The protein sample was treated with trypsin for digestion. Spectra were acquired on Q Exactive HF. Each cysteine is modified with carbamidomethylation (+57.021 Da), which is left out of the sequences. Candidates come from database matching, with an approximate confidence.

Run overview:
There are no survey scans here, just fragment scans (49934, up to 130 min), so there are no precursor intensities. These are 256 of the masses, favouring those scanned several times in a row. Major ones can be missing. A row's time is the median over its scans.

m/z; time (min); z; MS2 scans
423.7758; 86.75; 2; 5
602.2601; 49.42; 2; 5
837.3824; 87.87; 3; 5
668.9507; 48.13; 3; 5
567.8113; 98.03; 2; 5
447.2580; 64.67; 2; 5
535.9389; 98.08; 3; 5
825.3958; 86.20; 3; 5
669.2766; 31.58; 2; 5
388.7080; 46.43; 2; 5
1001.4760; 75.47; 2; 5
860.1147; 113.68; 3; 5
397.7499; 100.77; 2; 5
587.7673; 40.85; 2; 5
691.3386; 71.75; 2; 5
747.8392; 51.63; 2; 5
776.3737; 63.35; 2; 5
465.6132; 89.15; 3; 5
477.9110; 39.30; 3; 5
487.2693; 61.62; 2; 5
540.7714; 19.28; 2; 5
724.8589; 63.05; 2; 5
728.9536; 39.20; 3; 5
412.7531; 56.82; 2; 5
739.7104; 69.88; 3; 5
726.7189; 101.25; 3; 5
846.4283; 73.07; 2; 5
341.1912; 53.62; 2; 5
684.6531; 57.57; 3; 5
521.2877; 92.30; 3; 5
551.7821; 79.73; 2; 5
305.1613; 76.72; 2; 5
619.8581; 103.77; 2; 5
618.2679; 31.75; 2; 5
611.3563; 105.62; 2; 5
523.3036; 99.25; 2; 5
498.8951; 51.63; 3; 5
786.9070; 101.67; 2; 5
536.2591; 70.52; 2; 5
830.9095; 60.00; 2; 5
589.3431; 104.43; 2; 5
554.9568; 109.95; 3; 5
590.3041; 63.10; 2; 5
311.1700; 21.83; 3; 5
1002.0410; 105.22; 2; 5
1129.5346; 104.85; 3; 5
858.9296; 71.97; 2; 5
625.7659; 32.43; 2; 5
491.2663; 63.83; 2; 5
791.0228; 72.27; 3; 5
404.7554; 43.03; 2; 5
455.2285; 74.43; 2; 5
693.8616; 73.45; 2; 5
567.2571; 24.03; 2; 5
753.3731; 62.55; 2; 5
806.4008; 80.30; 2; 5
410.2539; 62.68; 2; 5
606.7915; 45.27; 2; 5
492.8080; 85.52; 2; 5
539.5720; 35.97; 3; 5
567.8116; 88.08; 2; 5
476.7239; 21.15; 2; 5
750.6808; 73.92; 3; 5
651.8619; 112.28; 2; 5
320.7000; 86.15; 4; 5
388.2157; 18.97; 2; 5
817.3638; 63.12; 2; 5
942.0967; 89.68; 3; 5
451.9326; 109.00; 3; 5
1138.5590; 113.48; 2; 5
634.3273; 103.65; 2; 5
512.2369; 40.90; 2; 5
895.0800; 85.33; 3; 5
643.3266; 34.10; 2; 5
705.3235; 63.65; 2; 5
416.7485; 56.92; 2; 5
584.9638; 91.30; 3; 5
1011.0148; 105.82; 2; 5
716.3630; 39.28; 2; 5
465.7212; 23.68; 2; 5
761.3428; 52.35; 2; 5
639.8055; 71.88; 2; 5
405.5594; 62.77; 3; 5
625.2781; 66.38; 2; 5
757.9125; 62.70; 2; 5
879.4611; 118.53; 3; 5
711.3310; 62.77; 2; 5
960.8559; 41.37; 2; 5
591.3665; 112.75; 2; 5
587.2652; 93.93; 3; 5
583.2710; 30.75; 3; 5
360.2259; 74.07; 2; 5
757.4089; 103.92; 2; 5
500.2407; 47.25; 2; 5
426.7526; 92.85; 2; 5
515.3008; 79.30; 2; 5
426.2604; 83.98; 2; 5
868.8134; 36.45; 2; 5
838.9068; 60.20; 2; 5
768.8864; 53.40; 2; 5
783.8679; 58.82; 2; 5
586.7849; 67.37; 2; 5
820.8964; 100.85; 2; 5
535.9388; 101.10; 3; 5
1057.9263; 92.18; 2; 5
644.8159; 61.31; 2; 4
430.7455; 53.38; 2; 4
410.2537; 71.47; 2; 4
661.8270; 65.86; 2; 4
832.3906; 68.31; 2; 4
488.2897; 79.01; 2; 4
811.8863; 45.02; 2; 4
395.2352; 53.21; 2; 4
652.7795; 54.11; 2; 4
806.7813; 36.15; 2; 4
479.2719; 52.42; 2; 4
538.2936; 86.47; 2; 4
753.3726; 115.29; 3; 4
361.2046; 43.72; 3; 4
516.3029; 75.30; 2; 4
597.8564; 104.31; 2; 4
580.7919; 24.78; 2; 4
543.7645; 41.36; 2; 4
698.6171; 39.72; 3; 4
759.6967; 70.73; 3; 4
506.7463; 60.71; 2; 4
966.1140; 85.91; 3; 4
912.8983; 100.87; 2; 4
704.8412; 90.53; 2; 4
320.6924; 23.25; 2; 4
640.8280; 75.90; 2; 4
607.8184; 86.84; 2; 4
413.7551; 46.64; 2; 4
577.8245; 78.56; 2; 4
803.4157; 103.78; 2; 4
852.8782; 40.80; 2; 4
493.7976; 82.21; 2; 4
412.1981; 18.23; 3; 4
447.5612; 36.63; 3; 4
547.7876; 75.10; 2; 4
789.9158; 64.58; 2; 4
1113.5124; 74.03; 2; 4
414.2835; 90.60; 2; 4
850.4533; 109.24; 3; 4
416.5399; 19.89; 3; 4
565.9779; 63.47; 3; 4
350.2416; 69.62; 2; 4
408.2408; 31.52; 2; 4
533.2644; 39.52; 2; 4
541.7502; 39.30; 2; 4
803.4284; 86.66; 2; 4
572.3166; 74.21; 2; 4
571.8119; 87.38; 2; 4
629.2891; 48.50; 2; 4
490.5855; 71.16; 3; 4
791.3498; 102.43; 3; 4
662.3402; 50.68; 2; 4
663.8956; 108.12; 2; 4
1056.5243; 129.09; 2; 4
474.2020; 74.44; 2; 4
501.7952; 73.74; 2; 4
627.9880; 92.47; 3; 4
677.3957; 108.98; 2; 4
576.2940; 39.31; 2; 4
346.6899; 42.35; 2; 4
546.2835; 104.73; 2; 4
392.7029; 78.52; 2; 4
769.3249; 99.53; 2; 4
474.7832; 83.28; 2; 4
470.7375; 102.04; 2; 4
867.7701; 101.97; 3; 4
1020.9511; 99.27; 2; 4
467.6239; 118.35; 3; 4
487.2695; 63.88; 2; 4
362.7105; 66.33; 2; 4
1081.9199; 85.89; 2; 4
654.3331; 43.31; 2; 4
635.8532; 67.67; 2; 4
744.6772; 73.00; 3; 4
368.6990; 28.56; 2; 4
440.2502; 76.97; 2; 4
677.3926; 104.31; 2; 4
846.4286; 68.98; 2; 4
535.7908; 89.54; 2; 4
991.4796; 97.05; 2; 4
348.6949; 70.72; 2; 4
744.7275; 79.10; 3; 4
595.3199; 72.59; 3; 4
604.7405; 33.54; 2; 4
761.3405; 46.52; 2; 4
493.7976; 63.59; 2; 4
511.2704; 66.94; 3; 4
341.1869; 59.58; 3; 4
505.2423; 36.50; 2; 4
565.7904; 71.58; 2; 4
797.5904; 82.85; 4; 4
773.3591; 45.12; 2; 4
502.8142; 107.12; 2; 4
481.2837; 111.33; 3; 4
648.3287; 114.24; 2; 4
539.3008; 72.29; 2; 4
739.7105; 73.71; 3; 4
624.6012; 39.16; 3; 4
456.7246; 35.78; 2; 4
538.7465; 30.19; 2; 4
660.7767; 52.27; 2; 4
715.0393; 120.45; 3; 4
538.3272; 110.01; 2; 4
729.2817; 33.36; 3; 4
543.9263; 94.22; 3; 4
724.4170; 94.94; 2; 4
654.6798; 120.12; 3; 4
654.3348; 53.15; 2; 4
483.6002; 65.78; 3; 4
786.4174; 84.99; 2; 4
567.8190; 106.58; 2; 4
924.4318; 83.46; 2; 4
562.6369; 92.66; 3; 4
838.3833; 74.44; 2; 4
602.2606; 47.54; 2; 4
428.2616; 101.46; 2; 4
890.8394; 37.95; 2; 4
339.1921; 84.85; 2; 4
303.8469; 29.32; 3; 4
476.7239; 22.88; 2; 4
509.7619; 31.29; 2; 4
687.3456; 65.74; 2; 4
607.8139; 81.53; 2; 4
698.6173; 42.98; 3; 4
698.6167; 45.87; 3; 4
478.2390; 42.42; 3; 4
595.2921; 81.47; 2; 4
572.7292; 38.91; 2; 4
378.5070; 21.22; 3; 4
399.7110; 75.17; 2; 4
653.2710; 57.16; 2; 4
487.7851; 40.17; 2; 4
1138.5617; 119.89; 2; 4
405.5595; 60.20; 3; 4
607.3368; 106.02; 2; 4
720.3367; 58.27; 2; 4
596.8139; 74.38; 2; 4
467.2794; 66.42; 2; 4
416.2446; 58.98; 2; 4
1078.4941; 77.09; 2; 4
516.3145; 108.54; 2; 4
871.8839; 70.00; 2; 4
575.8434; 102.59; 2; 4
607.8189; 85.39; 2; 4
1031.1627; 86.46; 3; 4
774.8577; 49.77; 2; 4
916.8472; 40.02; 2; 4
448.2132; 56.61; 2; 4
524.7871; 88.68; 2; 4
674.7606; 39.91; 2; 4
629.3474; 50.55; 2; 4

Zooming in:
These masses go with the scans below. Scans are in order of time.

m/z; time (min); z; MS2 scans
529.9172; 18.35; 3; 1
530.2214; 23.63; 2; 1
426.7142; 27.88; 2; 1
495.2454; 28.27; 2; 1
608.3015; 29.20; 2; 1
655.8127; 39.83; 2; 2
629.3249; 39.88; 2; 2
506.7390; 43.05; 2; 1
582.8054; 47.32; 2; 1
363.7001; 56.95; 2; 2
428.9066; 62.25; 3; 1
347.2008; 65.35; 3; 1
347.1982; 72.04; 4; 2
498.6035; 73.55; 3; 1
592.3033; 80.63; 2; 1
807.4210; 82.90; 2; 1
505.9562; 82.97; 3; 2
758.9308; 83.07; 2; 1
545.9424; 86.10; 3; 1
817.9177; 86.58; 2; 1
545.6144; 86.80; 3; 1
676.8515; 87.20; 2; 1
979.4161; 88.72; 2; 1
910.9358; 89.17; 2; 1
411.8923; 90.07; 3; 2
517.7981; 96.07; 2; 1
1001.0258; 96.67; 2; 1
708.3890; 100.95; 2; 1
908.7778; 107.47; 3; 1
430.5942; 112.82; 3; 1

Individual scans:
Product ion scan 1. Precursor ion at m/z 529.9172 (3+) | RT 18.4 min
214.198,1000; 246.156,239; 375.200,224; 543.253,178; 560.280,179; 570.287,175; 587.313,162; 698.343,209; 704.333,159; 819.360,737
Peaks accounted for:
819.360 → y8
246.156 → y2
375.200 → y3
698.343 → b6
560.280 → y5
543.253 → y5-NH3
570.287 → b5
704.333 → y7
Top candidate: KPEQSQADGSNAEAR
Reliability: 99%

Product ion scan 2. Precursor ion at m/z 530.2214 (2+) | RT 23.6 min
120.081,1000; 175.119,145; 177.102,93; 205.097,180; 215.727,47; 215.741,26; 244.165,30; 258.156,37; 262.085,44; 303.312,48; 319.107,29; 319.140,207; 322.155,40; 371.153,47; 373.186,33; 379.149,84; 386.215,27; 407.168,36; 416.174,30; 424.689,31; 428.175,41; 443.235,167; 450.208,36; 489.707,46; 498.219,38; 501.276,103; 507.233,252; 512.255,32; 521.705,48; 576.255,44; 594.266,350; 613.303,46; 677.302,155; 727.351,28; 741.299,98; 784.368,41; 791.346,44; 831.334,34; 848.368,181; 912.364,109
Peaks accounted for:
120.081 → Imm-F
594.266 → y5
507.233 → y4
319.140 → b3
848.368 → y8-CH4SO
205.097 → b2
443.235 → y4-CH4SO
677.302 → y6-CH4SO
175.119 → y1
912.364 → y8
741.299 → y6
177.102 → a2
521.705 → prec-NH3^2
371.153 → y6^2
791.346 → y7-CH4SO
576.255 → y5-H2O
262.085 → int. NM[Oxidation]
428.175 → y7^2
322.155 → y2
498.219 → prec-CH4SO^2
258.156 → y2-CH4SO
450.208 → y3
319.107 → int. GNM[Oxidation]
386.215 → y3-CH4SO
Top candidate: FGNM[Oxidation]SGQM[Oxidation]R
Reliability: 99%

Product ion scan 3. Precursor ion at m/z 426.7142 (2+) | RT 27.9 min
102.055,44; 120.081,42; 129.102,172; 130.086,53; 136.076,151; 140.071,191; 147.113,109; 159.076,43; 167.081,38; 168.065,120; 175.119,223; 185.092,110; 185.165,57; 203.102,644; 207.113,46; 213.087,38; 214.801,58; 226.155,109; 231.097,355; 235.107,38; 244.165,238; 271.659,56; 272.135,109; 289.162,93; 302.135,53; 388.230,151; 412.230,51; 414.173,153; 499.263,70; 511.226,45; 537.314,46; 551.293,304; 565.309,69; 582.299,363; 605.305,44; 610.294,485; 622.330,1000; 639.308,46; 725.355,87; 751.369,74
Peaks accounted for:
622.330 → y5
203.102 → a2
231.097 → b2
551.293 → y4
175.119 → y1
388.230 → y3
136.076 → Imm-Y
272.135 → y2-NH3
289.162 → y2
751.369 → y6
302.135 → b3
207.113 → int. AY-CO
102.055 → Imm-E
605.305 → y5-NH3
213.087 → b2-H2O
235.107 → int. AY
Top candidate: TEAYVNR
Reliability: 99%

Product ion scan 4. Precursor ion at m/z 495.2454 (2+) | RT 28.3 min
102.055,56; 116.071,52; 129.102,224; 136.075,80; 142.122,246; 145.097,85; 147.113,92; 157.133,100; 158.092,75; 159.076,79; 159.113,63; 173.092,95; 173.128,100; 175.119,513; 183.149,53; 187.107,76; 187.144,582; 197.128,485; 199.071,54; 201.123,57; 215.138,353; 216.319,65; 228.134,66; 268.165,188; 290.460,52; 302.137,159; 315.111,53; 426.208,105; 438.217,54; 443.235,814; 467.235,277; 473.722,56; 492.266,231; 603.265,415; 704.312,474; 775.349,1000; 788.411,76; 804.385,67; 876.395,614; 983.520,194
Peaks accounted for:
775.349 → y7
443.235 → y4
876.395 → y8
187.144 → a2
175.119 → y1
197.128 → b2-H2O
704.312 → y6
603.265 → y5
215.138 → b2
268.165 → b3-H2O
302.137 → y5^2
426.208 → y4-NH3
173.092 → int. TA
145.097 → int. TA-CO
158.092 → y1-NH3
315.111 → int. CPG
Top candidate: LTATCPGNR
Reliability: 50%
Close rivals: ITATCPGNR (confidence 50%)

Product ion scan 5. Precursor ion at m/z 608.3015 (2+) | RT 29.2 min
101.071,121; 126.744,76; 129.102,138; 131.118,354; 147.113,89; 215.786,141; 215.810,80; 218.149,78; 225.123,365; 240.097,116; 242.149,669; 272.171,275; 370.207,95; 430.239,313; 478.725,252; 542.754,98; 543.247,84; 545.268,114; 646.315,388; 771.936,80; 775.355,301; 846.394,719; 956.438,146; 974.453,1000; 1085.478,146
Peaks accounted for:
974.453 → y9
846.394 → y8
242.149 → b2
646.315 → y6
225.123 → b2-NH3
430.239 → y4
775.355 → y7
272.171 → y2
478.725 → y9-H2O^2
956.438 → y9-H2O
1085.478 → y10-NH3
101.071 → Imm-Q
545.268 → y5
542.754 → y10-H2O^2
370.207 → b3
543.247 → y10-NH3^2
Top candidate: LQQAETDSAPR
Reliability: 99%

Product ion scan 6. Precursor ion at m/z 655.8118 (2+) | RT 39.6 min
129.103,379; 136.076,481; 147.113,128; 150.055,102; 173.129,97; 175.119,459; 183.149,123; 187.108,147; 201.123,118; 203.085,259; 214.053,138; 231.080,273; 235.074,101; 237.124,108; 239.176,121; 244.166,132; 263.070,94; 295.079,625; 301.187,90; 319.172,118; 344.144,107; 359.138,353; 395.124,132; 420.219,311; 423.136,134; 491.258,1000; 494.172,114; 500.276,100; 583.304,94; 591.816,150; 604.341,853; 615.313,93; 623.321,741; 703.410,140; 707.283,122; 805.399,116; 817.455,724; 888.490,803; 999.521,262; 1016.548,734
Peaks accounted for:
491.258 → y5
604.341 → y6
888.490 → y9
1016.548 → y10
817.455 → y8
295.079 → b2
175.119 → y1
359.138 → b3-CH4SO
420.219 → y4
231.080 → b2-CH4SO
999.521 → y10-NH3
703.410 → y7
423.136 → b3
707.283 → b6
319.172 → y3
494.172 → b4
Top candidate: M[Oxidation]M[Oxidation]QANVIATSGR
Reliability: 99%

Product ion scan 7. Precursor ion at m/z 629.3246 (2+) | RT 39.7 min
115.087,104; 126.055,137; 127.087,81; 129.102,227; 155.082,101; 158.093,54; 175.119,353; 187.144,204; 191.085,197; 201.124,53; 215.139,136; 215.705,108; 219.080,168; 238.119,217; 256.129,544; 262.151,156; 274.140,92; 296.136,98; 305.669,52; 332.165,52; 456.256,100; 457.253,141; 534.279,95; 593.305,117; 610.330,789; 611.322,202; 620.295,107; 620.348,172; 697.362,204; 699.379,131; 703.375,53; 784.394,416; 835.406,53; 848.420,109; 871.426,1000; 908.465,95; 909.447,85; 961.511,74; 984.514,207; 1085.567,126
Peaks accounted for:
871.426 → y9
610.330 → y6
256.129 → b3-H2O
784.394 → y8
175.119 → y1
984.514 → y10
187.144 → int. TL-CO
697.362 → y7
262.151 → y2
215.139 → int. TL
1085.567 → y11
593.305 → y6-NH3
155.082 → b2-H2O
456.256 → y4
534.279 → y11-H2O^2
274.140 → b3
158.093 → y1-NH3
201.124 → int. LS
305.669 → y6^2
Top candidate: ATTLSSSPGPPSR
Reliability: 99%

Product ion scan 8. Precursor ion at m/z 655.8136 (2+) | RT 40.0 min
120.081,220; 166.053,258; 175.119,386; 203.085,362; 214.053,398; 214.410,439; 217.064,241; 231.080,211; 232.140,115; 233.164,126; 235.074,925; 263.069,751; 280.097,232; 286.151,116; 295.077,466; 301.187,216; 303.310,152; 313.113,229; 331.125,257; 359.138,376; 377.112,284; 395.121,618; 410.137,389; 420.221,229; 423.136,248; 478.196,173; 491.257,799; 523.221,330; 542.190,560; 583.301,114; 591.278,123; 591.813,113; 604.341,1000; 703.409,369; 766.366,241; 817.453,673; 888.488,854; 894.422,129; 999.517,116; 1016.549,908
Same precursor as scan 6 and at about the same time. Shared peaks include that scan's y1, y4, y5, y6, y7, y8, y9 and y10.
Peaks accounted for:
604.341 → y6
1016.549 → y10
888.488 → y9
491.257 → y5
817.453 → y8
295.077 → b2
175.119 → y1
359.138 → b3-CH4SO
703.409 → y7
423.136 → b3
420.221 → y4
231.080 → b2-CH4SO
999.517 → y10-NH3
232.140 → y2
Top candidate: M[Oxidation]M[Oxidation]QANVIATSGR
Reliability: 99%

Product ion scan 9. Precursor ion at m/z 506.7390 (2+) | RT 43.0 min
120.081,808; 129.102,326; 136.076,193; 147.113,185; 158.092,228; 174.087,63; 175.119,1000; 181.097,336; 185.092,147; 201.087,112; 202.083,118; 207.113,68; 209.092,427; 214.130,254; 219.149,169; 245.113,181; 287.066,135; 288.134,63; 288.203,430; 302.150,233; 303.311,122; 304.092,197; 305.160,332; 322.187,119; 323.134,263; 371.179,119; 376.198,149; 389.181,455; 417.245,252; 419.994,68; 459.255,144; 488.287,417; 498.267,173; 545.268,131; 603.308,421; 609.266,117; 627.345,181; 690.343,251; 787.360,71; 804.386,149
Peaks accounted for:
175.119 → y1
288.203 → y2
209.092 → b2
603.308 → y5
488.287 → y4
181.097 → a2
323.134 → b3
417.245 → y3
690.343 → y6
158.092 → y1-NH3
804.386 → y7
202.083 → int. NS
201.087 → int. AE
787.360 → y7-NH3
174.087 → int. NS-CO
Top candidate: [Gln->pyro-Glu]-QPNSDAELR
Reliability: 99%

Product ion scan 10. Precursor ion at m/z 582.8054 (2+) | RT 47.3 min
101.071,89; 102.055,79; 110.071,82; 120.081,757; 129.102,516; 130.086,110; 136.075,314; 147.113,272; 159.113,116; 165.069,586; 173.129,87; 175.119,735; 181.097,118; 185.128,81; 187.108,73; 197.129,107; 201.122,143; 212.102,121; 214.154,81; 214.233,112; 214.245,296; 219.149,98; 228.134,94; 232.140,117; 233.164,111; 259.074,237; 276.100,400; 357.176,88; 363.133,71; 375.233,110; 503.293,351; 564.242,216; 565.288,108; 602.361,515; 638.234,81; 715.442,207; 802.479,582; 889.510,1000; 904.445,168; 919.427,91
Peaks accounted for:
889.510 → y8
175.119 → y1
802.479 → y7
602.361 → y5
276.100 → b2
503.293 → y4
259.074 → b2-NH3
715.442 → y6
201.122 → int. SL
212.102 → b2-CH4SO
375.233 → y3
228.134 → int. VQ
101.071 → Imm-Q
173.129 → int. SL-CO
363.133 → b3
Top candidate: M[Oxidation]QSSLVQTVR
Reliability: 99%

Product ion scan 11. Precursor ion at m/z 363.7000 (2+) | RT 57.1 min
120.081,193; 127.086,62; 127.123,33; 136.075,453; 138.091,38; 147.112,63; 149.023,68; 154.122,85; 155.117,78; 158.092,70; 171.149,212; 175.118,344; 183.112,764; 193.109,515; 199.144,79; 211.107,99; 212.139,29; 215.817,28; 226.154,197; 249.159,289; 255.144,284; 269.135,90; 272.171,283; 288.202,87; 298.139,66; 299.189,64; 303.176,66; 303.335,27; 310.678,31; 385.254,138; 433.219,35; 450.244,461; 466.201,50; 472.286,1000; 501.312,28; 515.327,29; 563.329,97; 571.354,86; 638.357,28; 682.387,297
Peaks accounted for: -
Top candidate: no confident match

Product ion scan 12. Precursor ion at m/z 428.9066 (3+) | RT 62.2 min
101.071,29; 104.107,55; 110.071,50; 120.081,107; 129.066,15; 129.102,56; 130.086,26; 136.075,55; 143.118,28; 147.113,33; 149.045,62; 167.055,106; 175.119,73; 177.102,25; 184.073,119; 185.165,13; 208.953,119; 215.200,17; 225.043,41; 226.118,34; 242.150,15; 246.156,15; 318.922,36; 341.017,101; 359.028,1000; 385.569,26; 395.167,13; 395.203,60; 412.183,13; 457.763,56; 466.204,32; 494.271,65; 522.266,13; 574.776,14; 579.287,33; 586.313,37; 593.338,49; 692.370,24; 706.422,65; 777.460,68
Peaks accounted for:
175.119 → y1
777.460 → y7
706.422 → y6
494.271 → y4
395.203 → y3
457.763 → y8^2
136.075 → Imm-Y
110.071 → Imm-H
593.338 → y5
586.313 → y11^2
579.287 → b6
143.118 → a2
692.370 → b7
242.150 → b3
395.167 → int. GAEH
Top candidate: LGAEHALVVYGR
Reliability: 99%

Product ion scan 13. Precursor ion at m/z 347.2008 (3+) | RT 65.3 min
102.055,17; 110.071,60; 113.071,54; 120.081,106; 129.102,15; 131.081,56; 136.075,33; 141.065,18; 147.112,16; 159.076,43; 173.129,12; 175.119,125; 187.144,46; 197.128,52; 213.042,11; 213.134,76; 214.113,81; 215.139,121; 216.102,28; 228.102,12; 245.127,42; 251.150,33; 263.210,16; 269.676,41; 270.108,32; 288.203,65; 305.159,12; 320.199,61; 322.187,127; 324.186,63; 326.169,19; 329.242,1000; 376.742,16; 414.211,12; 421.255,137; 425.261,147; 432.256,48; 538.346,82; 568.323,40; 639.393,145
Peaks accounted for:
425.261 → y3
639.393 → y5
175.119 → y1
538.346 → y4
213.134 → y3^2
288.203 → y2
320.199 → y5^2
110.071 → Imm-H
131.081 → a2
432.256 → y7-H2O^2
159.076 → b2
269.676 → y4^2
270.108 → b3-H2O
141.065 → b2-H2O
102.055 → Imm-E
376.742 → y6^2
Top candidate: GTEITLHLR
Reliability: 99%

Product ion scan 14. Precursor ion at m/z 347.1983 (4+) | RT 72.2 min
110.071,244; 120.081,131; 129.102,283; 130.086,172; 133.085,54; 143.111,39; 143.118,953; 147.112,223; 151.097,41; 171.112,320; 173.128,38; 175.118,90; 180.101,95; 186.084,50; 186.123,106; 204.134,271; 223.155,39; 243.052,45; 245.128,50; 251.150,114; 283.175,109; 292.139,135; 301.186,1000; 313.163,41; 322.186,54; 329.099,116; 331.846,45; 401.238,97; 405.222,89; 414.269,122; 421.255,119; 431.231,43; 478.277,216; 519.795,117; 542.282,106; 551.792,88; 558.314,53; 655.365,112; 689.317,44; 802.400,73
Peaks accounted for:
301.186 → y3
143.118 → a2
171.112 → b2
129.102 → y1-H2O
204.134 → y2
110.071 → Imm-H
147.112 → y1
478.277 → y9^2
130.086 → y1-NH3
292.139 → int. PGH
414.269 → y4
519.795 → y10-CH4SO^2
251.150 → int. HI
655.365 → int. PGHIHL
283.175 → y3-H2O
186.123 → y2-H2O
542.282 → int. PGHIH
401.238 → y7^2
405.222 → int. PGHI
551.792 → y10^2
431.231 → b4
151.097 → y3^2
223.155 → int. HI-CO
Top candidate: IGIM[Oxidation]PGHIHLPGK
Reliability: 99%

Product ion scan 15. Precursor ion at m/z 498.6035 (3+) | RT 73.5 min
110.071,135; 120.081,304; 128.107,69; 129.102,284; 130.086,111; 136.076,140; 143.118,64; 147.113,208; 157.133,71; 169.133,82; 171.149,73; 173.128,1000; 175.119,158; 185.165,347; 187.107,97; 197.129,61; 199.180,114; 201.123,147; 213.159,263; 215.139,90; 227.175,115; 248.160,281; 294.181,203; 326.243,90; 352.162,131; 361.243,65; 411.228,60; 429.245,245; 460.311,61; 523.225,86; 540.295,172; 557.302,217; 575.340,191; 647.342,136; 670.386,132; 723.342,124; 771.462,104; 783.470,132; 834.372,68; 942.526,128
Peaks accounted for:
173.128 → a2
185.165 → int. VI-CO
129.102 → y1-H2O
248.160 → y2
213.159 → int. VI
147.113 → y1
575.340 → y5
540.295 → y10^2
201.123 → b2
647.342 → y12^2
110.071 → Imm-H
352.162 → int. DVH
942.526 → y9
723.342 → b7
130.086 → y1-NH3
771.462 → y7
215.139 → int. IT
169.133 → int. PV-CO
361.243 → y3
197.129 → int. PV
460.311 → y4
Top candidate: SIDVHGNPVDVITK
Reliability: 99%

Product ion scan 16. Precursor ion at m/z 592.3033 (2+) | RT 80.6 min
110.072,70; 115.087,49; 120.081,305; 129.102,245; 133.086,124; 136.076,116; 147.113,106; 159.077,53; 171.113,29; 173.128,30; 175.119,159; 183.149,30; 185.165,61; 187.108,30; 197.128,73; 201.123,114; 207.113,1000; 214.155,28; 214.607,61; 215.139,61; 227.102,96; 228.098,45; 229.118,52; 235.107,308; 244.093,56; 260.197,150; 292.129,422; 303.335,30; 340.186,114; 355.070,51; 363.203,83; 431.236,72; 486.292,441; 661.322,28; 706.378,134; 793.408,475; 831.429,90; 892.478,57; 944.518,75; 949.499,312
Peaks accounted for:
207.113 → a2
793.408 → y7
486.292 → y4
292.129 → b3
949.499 → y9
235.107 → b2
120.081 → Imm-F
129.102 → y1-H2O
260.197 → y2
706.378 → y6
136.076 → Imm-Y
340.186 → int. PEL
147.113 → y1
227.102 → int. PE
892.478 → y8
187.108 → int. VS
Top candidate: SFGVSGYPELK
Reliability: 99%

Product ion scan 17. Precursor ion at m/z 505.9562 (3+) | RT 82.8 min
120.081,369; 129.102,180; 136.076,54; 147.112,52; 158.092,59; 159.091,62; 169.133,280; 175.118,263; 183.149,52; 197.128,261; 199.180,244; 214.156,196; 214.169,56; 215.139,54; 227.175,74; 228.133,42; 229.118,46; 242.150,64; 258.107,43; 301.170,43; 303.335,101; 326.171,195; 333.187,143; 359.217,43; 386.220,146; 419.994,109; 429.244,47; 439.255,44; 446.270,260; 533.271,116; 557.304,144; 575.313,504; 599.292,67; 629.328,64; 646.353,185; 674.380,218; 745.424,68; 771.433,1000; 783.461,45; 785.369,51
Peaks accounted for:
771.433 → y7
575.313 → y5
120.081 → Imm-F
169.133 → int. VP-CO
175.118 → y1
197.128 → int. VP
446.270 → y4
674.380 → y6
214.156 → int. QI-CO
326.171 → int. PVE
646.353 → b5
386.220 → y7^2
557.304 → y5-H2O
333.187 → y3
533.271 → b4
745.424 → b6
629.328 → b5-NH3
242.150 → int. QI
158.092 → y1-NH3
429.244 → y4-NH3
229.118 → int. VE
439.255 → int. PVEI
258.107 → int. EQ
Top candidate: FKEQIVPVEIASR
Reliability: 99%

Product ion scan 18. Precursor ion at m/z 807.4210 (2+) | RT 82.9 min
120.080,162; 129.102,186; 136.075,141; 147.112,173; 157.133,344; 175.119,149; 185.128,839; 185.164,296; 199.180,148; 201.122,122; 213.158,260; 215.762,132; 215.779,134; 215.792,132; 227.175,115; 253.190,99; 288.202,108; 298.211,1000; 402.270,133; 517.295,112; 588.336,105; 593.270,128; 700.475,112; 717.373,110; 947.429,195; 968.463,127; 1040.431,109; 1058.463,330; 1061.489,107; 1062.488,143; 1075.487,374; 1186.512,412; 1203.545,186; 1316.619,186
Peaks accounted for:
298.211 → b3
185.128 → b2
1186.512 → y11-NH3
1075.487 → y10
157.133 → a2
1058.463 → y10-NH3
947.429 → y9
129.102 → y1-H2O
1203.545 → y11
1316.619 → y12
147.112 → y1
199.180 → int. LL-CO
402.270 → y4
593.270 → y11-H2O^2
227.175 → int. LL
517.295 → y5
717.373 → y7
588.336 → y6
Top candidate: ALLLQQDDEADAALK
Reliability: 99%

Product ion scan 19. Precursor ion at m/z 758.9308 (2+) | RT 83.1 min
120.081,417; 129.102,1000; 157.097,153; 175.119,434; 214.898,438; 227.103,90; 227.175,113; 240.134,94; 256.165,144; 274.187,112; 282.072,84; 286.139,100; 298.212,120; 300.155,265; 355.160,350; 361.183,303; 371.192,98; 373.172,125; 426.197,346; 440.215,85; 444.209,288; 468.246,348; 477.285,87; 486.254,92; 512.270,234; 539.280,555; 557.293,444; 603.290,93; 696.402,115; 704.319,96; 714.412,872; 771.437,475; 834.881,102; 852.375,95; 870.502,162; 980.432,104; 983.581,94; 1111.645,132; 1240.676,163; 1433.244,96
Peaks accounted for:
771.437 → y7
557.293 → y5-H2O
175.119 → y1
120.081 → Imm-F
1240.676 → y11
870.502 → y8
1111.645 → y10
371.192 → int. EQI
983.581 → y9
Top candidate: FKEQIVPVEIASR selected as M+1
Reliability: 95%

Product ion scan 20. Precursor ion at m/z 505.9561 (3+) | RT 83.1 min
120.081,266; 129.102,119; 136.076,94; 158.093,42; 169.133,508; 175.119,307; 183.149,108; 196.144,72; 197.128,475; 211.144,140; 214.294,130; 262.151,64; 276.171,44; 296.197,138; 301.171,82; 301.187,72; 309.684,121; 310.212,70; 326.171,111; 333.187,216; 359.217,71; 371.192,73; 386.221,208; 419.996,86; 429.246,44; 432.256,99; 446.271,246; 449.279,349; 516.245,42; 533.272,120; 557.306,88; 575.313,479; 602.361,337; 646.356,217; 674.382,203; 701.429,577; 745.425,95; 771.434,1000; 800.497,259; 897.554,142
The same precursor as scan 17 and at about the same time. Shared peaks include scan 17's b6, y1, y3, y4, y5, y6, y7 and y7^2.
Peaks accounted for:
771.434 → y7
169.133 → int. VP-CO
575.313 → y5
197.128 → int. VP
175.119 → y1
120.081 → Imm-F
446.271 → y4
646.356 → b5
333.187 → y3
386.221 → y7^2
674.382 → y6
296.197 → int. VPV
533.272 → b4
326.171 → int. PVE
745.425 → b6
557.306 → y5-H2O
371.192 → int. EQI
310.212 → int. IVP
262.151 → y2
429.246 → y4-NH3
276.171 → b2
158.093 → y1-NH3
516.245 → b4-NH3
Top candidate: FKEQIVPVEIASR
Reliability: 99%

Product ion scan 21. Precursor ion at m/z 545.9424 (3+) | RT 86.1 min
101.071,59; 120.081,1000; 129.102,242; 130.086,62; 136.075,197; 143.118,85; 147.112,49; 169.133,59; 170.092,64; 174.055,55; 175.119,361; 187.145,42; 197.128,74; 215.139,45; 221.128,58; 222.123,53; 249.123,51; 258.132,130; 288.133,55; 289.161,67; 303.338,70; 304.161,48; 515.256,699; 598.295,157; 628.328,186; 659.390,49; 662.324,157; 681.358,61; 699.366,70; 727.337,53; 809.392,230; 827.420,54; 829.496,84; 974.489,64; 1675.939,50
Peaks accounted for:
120.081 → Imm-F
515.256 → y4
175.119 → y1
809.392 → y6
628.328 → b6
662.324 → y5
258.132 → y4^2
699.366 → b7
289.161 → y2
974.489 → b9
681.358 → b7-H2O
101.071 → Imm-Q
827.420 → b8
249.123 → y4-H2O^2
Top candidate: KVN[Deamidated]DAVAQFFPENR
Reliability: 90%

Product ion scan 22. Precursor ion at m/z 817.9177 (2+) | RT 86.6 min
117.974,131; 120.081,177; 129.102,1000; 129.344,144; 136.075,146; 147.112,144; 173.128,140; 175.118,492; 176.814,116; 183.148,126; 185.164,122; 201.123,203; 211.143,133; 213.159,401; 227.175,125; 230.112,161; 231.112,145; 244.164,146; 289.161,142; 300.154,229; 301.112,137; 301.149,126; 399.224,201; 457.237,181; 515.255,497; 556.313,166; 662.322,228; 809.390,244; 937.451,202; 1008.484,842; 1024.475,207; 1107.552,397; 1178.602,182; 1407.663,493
Relative to scan 21, this peptide measures about 0.98 Da lighter. Recurring here: that scan's y1, y2, y4, y5 and y6.
Peaks accounted for:
1008.484 → y8
515.255 → y4
1407.663 → y12
175.118 → y1
1107.552 → y9
809.390 → y6
662.322 → y5
937.451 → y7
457.237 → b4
120.081 → Imm-F
289.161 → y2
301.112 → int. NDA
211.143 → b2-NH3
Top candidate: KVNDAVAQFFPENR
Reliability: 99%

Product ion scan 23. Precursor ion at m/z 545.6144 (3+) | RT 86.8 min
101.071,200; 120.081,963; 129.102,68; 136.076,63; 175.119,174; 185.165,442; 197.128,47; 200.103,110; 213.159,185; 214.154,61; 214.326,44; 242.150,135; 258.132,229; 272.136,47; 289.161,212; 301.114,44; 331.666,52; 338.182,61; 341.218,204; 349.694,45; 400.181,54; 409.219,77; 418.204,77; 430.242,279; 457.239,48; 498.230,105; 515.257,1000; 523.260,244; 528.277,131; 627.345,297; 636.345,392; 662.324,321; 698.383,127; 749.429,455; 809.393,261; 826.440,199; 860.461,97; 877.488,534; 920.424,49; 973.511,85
Same neutral mass as scan 22, at another charge and at about the same time. The peaks in common include scan 22's b4, y1, y2, y4, y5 and y6.
Peaks accounted for:
515.257 → y4
120.081 → Imm-F
662.324 → y5
627.345 → b6
809.393 → y6
258.132 → y4^2
289.161 → y2
101.071 → Imm-Q
826.440 → b8
175.119 → y1
242.150 → int. AVA
528.277 → b5
698.383 → b7
200.103 → int. AQ
498.230 → y4-NH3
973.511 → b9
418.204 → y3
400.181 → int. VNDA
331.666 → y5^2
920.424 → y7-NH3
457.239 → b4
272.136 → y2-NH3
349.694 → b7^2
301.114 → int. NDA
Top candidate: KVNDAVAQFFPENR
Reliability: 99%

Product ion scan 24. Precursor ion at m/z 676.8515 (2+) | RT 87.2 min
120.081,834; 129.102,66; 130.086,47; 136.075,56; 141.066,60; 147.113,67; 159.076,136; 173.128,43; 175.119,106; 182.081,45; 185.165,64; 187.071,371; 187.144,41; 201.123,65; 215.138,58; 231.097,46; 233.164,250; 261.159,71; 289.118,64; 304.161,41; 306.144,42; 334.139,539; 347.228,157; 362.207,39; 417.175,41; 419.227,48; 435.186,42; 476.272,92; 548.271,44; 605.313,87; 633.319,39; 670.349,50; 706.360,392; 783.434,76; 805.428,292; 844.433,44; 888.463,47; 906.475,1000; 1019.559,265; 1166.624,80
Peaks accounted for:
906.475 → y8
120.081 → Imm-F
334.139 → b3
706.360 → y6
187.071 → b2
805.428 → y7
1019.559 → y9
233.164 → int. FI-CO
347.228 → y3
159.076 → a2
476.272 → y4
605.313 → y5
1166.624 → y10
261.159 → int. FI
147.113 → y1
129.102 → y1-H2O
201.123 → int. TV
215.138 → int. IT
130.086 → y1-NH3
888.463 → y8-H2O
231.097 → int. TE
548.271 → b5
173.128 → int. TV-CO
306.144 → a3
187.144 → int. IT-CO
362.207 → int. FIT
Top candidate: GEFITVTEESLK
Reliability: 99%

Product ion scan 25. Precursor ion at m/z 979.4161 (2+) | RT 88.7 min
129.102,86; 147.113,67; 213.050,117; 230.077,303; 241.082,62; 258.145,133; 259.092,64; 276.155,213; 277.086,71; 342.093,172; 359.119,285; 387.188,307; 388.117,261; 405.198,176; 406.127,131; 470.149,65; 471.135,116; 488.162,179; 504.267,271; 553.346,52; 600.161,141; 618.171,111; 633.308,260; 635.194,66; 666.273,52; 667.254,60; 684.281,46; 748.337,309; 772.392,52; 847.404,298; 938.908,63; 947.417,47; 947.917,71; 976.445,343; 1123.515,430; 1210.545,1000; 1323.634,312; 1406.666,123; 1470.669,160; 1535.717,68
Peaks accounted for:
1210.545 → y10
1123.515 → y9
976.445 → y8
1323.634 → y11
748.337 → y6
387.188 → y3-H2O
230.077 → b2
847.404 → y7
359.119 → b3
504.267 → y4
388.117 → int. EEM[Oxidation]-H2O
633.308 → y5
276.155 → y2
488.162 → b4
405.198 → y3
342.093 → b3-NH3
1470.669 → y12
258.145 → y2-H2O
406.127 → int. EEM[Oxidation]
1406.666 → y12-CH4SO
213.050 → b2-NH3
471.135 → b4-NH3
618.171 → b5-NH3
129.102 → y1-H2O
277.086 → int. EM[Oxidation]
947.917 → prec-CH4SO^2 13C
1535.717 → y13-CH4SO
147.113 → y1
635.194 → b5
470.149 → b4-H2O
259.092 → int. EE
241.082 → int. EE-H2O
947.417 → prec-CH4SO^2
684.281 → b6-CH4SO
Top candidate: DNEEM[Oxidation]LSFEVDEVEEK
Reliability: 99%

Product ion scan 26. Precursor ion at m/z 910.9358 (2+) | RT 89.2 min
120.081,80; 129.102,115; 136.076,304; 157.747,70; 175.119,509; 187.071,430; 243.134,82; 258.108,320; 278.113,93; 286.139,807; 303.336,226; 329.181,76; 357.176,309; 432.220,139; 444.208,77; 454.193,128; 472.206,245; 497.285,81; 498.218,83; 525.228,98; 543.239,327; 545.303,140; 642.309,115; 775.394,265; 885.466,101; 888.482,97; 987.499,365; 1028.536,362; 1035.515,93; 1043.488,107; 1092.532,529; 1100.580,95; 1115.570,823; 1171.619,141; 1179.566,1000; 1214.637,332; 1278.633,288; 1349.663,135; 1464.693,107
Peaks accounted for:
1179.566 → y10
1115.570 → y10-CH4SO
286.139 → b3
1092.532 → y9
175.119 → y1
187.071 → b2
1028.536 → y9-CH4SO
1214.637 → y11-CH4SO
543.239 → b6
258.108 → int. QE
357.176 → b4
1278.633 → y11
775.394 → y6
472.206 → b5
545.303 → y4
432.220 → y3
1349.663 → y12
454.193 → b5-H2O
642.309 → b7
1464.693 → y13
525.228 → b6-H2O
888.482 → y7
1035.515 → y8
243.134 → int. EL
444.208 → a5
329.181 → a4
Top candidate: GEVADAVSGM[Oxidation]LTELQER
Reliability: 99%

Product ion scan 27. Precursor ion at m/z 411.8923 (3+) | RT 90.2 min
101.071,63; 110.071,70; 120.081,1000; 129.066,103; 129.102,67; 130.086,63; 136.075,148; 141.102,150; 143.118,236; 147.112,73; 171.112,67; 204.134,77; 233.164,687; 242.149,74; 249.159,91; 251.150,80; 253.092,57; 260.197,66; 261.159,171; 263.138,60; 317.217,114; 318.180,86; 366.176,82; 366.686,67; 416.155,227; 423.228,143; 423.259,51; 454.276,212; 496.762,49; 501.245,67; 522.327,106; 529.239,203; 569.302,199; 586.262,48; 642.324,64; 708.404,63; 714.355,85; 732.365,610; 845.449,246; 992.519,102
Peaks accounted for:
120.081 → Imm-F
233.164 → int. LF-CO
732.365 → y6
845.449 → y7
143.118 → int. GL-CO
416.155 → int. YDH
454.276 → y4
529.239 → int. LYDH
569.302 → y5
261.159 → int. LF
136.075 → Imm-Y
423.228 → y7^2
317.217 → y3
129.066 → b2
992.519 → y8
318.180 → int. GLF
714.355 → y6-H2O
366.176 → int. DHL
251.150 → int. HL
204.134 → y2
242.149 → b3
147.112 → y1
110.071 → Imm-H
129.102 → y1-H2O
171.112 → int. GL
366.686 → y6^2
101.071 → a2
130.086 → y1-NH3
253.092 → int. DH
496.762 → y8^2
Top candidate: AGLFLYDHLGK
Reliability: 99%

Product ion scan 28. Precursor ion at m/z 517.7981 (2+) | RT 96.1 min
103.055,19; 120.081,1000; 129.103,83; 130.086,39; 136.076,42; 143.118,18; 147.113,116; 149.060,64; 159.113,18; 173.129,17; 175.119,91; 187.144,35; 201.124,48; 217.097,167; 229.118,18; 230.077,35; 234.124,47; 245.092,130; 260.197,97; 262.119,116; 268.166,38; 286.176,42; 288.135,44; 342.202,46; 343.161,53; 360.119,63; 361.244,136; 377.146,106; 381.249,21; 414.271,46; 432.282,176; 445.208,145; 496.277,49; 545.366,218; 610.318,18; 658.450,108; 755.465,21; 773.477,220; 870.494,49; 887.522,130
Peaks accounted for:
120.081 → Imm-F
545.366 → y5
432.282 → y4
361.244 → y3
147.113 → y1
377.146 → int. GDFG
260.197 → y2
129.103 → y1-H2O
414.271 → y4-H2O
286.176 → int. LAT
130.086 → y1-NH3
268.166 → int. LAT-H2O
143.118 → a2
Top candidate: IGDFGLATIK
Reliability: 90%

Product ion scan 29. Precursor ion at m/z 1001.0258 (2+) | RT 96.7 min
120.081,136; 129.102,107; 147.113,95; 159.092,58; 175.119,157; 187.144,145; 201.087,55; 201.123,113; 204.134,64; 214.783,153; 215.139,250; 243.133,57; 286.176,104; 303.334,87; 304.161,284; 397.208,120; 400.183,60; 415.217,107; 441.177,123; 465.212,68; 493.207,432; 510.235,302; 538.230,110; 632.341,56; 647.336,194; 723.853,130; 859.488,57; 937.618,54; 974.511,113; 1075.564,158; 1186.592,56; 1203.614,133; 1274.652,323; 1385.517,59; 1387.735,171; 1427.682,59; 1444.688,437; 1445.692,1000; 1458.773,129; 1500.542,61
Peaks accounted for:
1274.652 → y12
215.139 → b2
647.336 → y6
1387.735 → y13
1075.564 → y10
187.144 → a2
1203.614 → y11
1458.773 → y14
397.208 → b4-H2O
974.511 → y9
415.217 → b4
129.102 → y1-H2O
286.176 → b3
147.113 → y1
400.183 → int. AEQA
859.488 → y8
1186.592 → y11-NH3
Top candidate: TLAEQALAQTDLVSNDAIK
Reliability: 99%

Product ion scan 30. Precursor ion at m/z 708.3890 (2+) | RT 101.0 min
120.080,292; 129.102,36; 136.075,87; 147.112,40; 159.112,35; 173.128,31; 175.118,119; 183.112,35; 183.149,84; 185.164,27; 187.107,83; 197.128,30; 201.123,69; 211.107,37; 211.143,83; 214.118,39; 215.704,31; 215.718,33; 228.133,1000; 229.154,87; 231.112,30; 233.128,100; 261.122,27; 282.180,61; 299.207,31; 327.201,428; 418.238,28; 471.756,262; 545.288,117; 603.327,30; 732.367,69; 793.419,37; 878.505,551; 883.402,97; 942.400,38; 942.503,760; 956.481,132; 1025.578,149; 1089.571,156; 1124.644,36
Peaks accounted for:
228.133 → b2
942.503 → y8
878.505 → y8-CH4SO
327.201 → b3
120.080 → Imm-F
471.756 → y8^2
1089.571 → y9
1025.578 → y9-CH4SO
175.118 → y1
545.288 → y9^2
183.149 → int. PI-CO
211.143 → int. PI
732.367 → y6
282.180 → int. APL
214.118 → int. NV
211.107 → b2-NH3
1124.644 → y10-CH4SO
299.207 → a3
603.327 → y5
Top candidate: LNVFPIEM[Oxidation]APLR
Reliability: 99%

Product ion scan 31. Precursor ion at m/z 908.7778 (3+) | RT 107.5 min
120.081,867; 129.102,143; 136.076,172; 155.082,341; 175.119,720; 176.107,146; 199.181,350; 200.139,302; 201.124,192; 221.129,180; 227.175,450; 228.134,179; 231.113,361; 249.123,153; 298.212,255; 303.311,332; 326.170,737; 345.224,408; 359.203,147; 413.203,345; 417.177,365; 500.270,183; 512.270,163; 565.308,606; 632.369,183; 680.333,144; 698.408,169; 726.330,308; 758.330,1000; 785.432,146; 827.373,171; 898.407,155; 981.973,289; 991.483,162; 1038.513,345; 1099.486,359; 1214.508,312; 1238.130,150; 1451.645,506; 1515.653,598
Peaks accounted for:
758.330 → y14^2
120.081 → Imm-F
326.170 → int. PLD
175.119 → y1
565.308 → y5
1515.653 → y14
1451.645 → y14-CH4SO
227.175 → b2
345.224 → y3
417.177 → int. PGFD
1099.486 → y10
199.181 → a2
413.203 → int. SPLD
155.082 → int. PG
1214.508 → y11
726.330 → y14-CH4SO^2
298.212 → b3
500.270 → b5
136.076 → Imm-Y
827.373 → y7
698.408 → b7
898.407 → y8
785.432 → b8
680.333 → y6
Top candidate: ILASDVVSPLDVPGFDNSAM[Oxidation]DGYAVR
Reliability: 99%

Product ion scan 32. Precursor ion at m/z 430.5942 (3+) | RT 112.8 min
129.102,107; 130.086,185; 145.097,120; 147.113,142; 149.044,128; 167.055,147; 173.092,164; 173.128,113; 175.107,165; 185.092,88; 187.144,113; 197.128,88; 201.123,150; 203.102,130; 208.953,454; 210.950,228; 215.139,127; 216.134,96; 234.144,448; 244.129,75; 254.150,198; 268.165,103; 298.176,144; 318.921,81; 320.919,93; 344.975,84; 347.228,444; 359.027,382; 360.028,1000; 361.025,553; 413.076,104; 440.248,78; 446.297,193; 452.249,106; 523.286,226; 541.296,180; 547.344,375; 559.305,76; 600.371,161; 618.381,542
Peaks accounted for:
618.381 → y6
234.144 → y2
347.228 → y3
547.344 → y5
446.297 → y4
130.086 → y1-NH3
541.296 → b6-H2O
175.107 → a2
173.092 → int. TA
600.371 → y6-H2O
201.123 → int. TV
298.176 → b3-H2O
147.113 → y1
203.102 → b2
215.139 → y4-NH3^2
145.097 → int. TA-CO
173.128 → int. TV-CO
129.102 → y1-H2O
216.134 → y2-H2O
185.092 → b2-H2O
559.305 → b6
244.129 → int. TAA
Top candidate: TTLTAAIATVLSK
Reliability: 99%

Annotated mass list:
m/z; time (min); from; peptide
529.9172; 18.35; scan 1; KPEQSQADGSNAEAR
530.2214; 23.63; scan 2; FGNM[Oxidation]SGQM[Oxidation]R
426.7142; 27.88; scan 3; TEAYVNR
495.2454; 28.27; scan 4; LTATCPGNR (I or L uncertain)
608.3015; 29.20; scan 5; LQQAETDSAPR
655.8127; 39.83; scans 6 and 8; M[Oxidation]M[Oxidation]QANVIATSGR
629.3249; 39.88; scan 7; ATTLSSSPGPPSR
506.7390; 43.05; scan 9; [Gln->pyro-Glu]-QPNSDAELR
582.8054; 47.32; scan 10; M[Oxidation]QSSLVQTVR
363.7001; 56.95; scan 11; unlabelled
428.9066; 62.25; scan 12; LGAEHALVVYGR
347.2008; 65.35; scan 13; GTEITLHLR
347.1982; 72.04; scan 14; IGIM[Oxidation]PGHIHLPGK
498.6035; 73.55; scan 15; SIDVHGNPVDVITK
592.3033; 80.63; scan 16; SFGVSGYPELK
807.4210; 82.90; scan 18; ALLLQQDDEADAALK
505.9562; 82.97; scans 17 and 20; FKEQIVPVEIASR
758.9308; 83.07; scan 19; FKEQIVPVEIASR selected as M+1
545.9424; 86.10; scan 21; KVN[Deamidated]DAVAQFFPENR
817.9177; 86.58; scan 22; KVNDAVAQFFPENR
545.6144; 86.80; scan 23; KVNDAVAQFFPENR
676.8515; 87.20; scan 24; GEFITVTEESLK
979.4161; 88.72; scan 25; DNEEM[Oxidation]LSFEVDEVEEK
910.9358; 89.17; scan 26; GEVADAVSGM[Oxidation]LTELQER
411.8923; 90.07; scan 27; AGLFLYDHLGK
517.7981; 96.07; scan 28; IGDFGLATIK
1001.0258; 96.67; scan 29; TLAEQALAQTDLVSNDAIK
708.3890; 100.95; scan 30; LNVFPIEM[Oxidation]APLR
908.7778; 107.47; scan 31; ILASDVVSPLDVPGFDNSAM[Oxidation]DGYAVR
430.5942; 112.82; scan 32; TTLTAAIATVLSK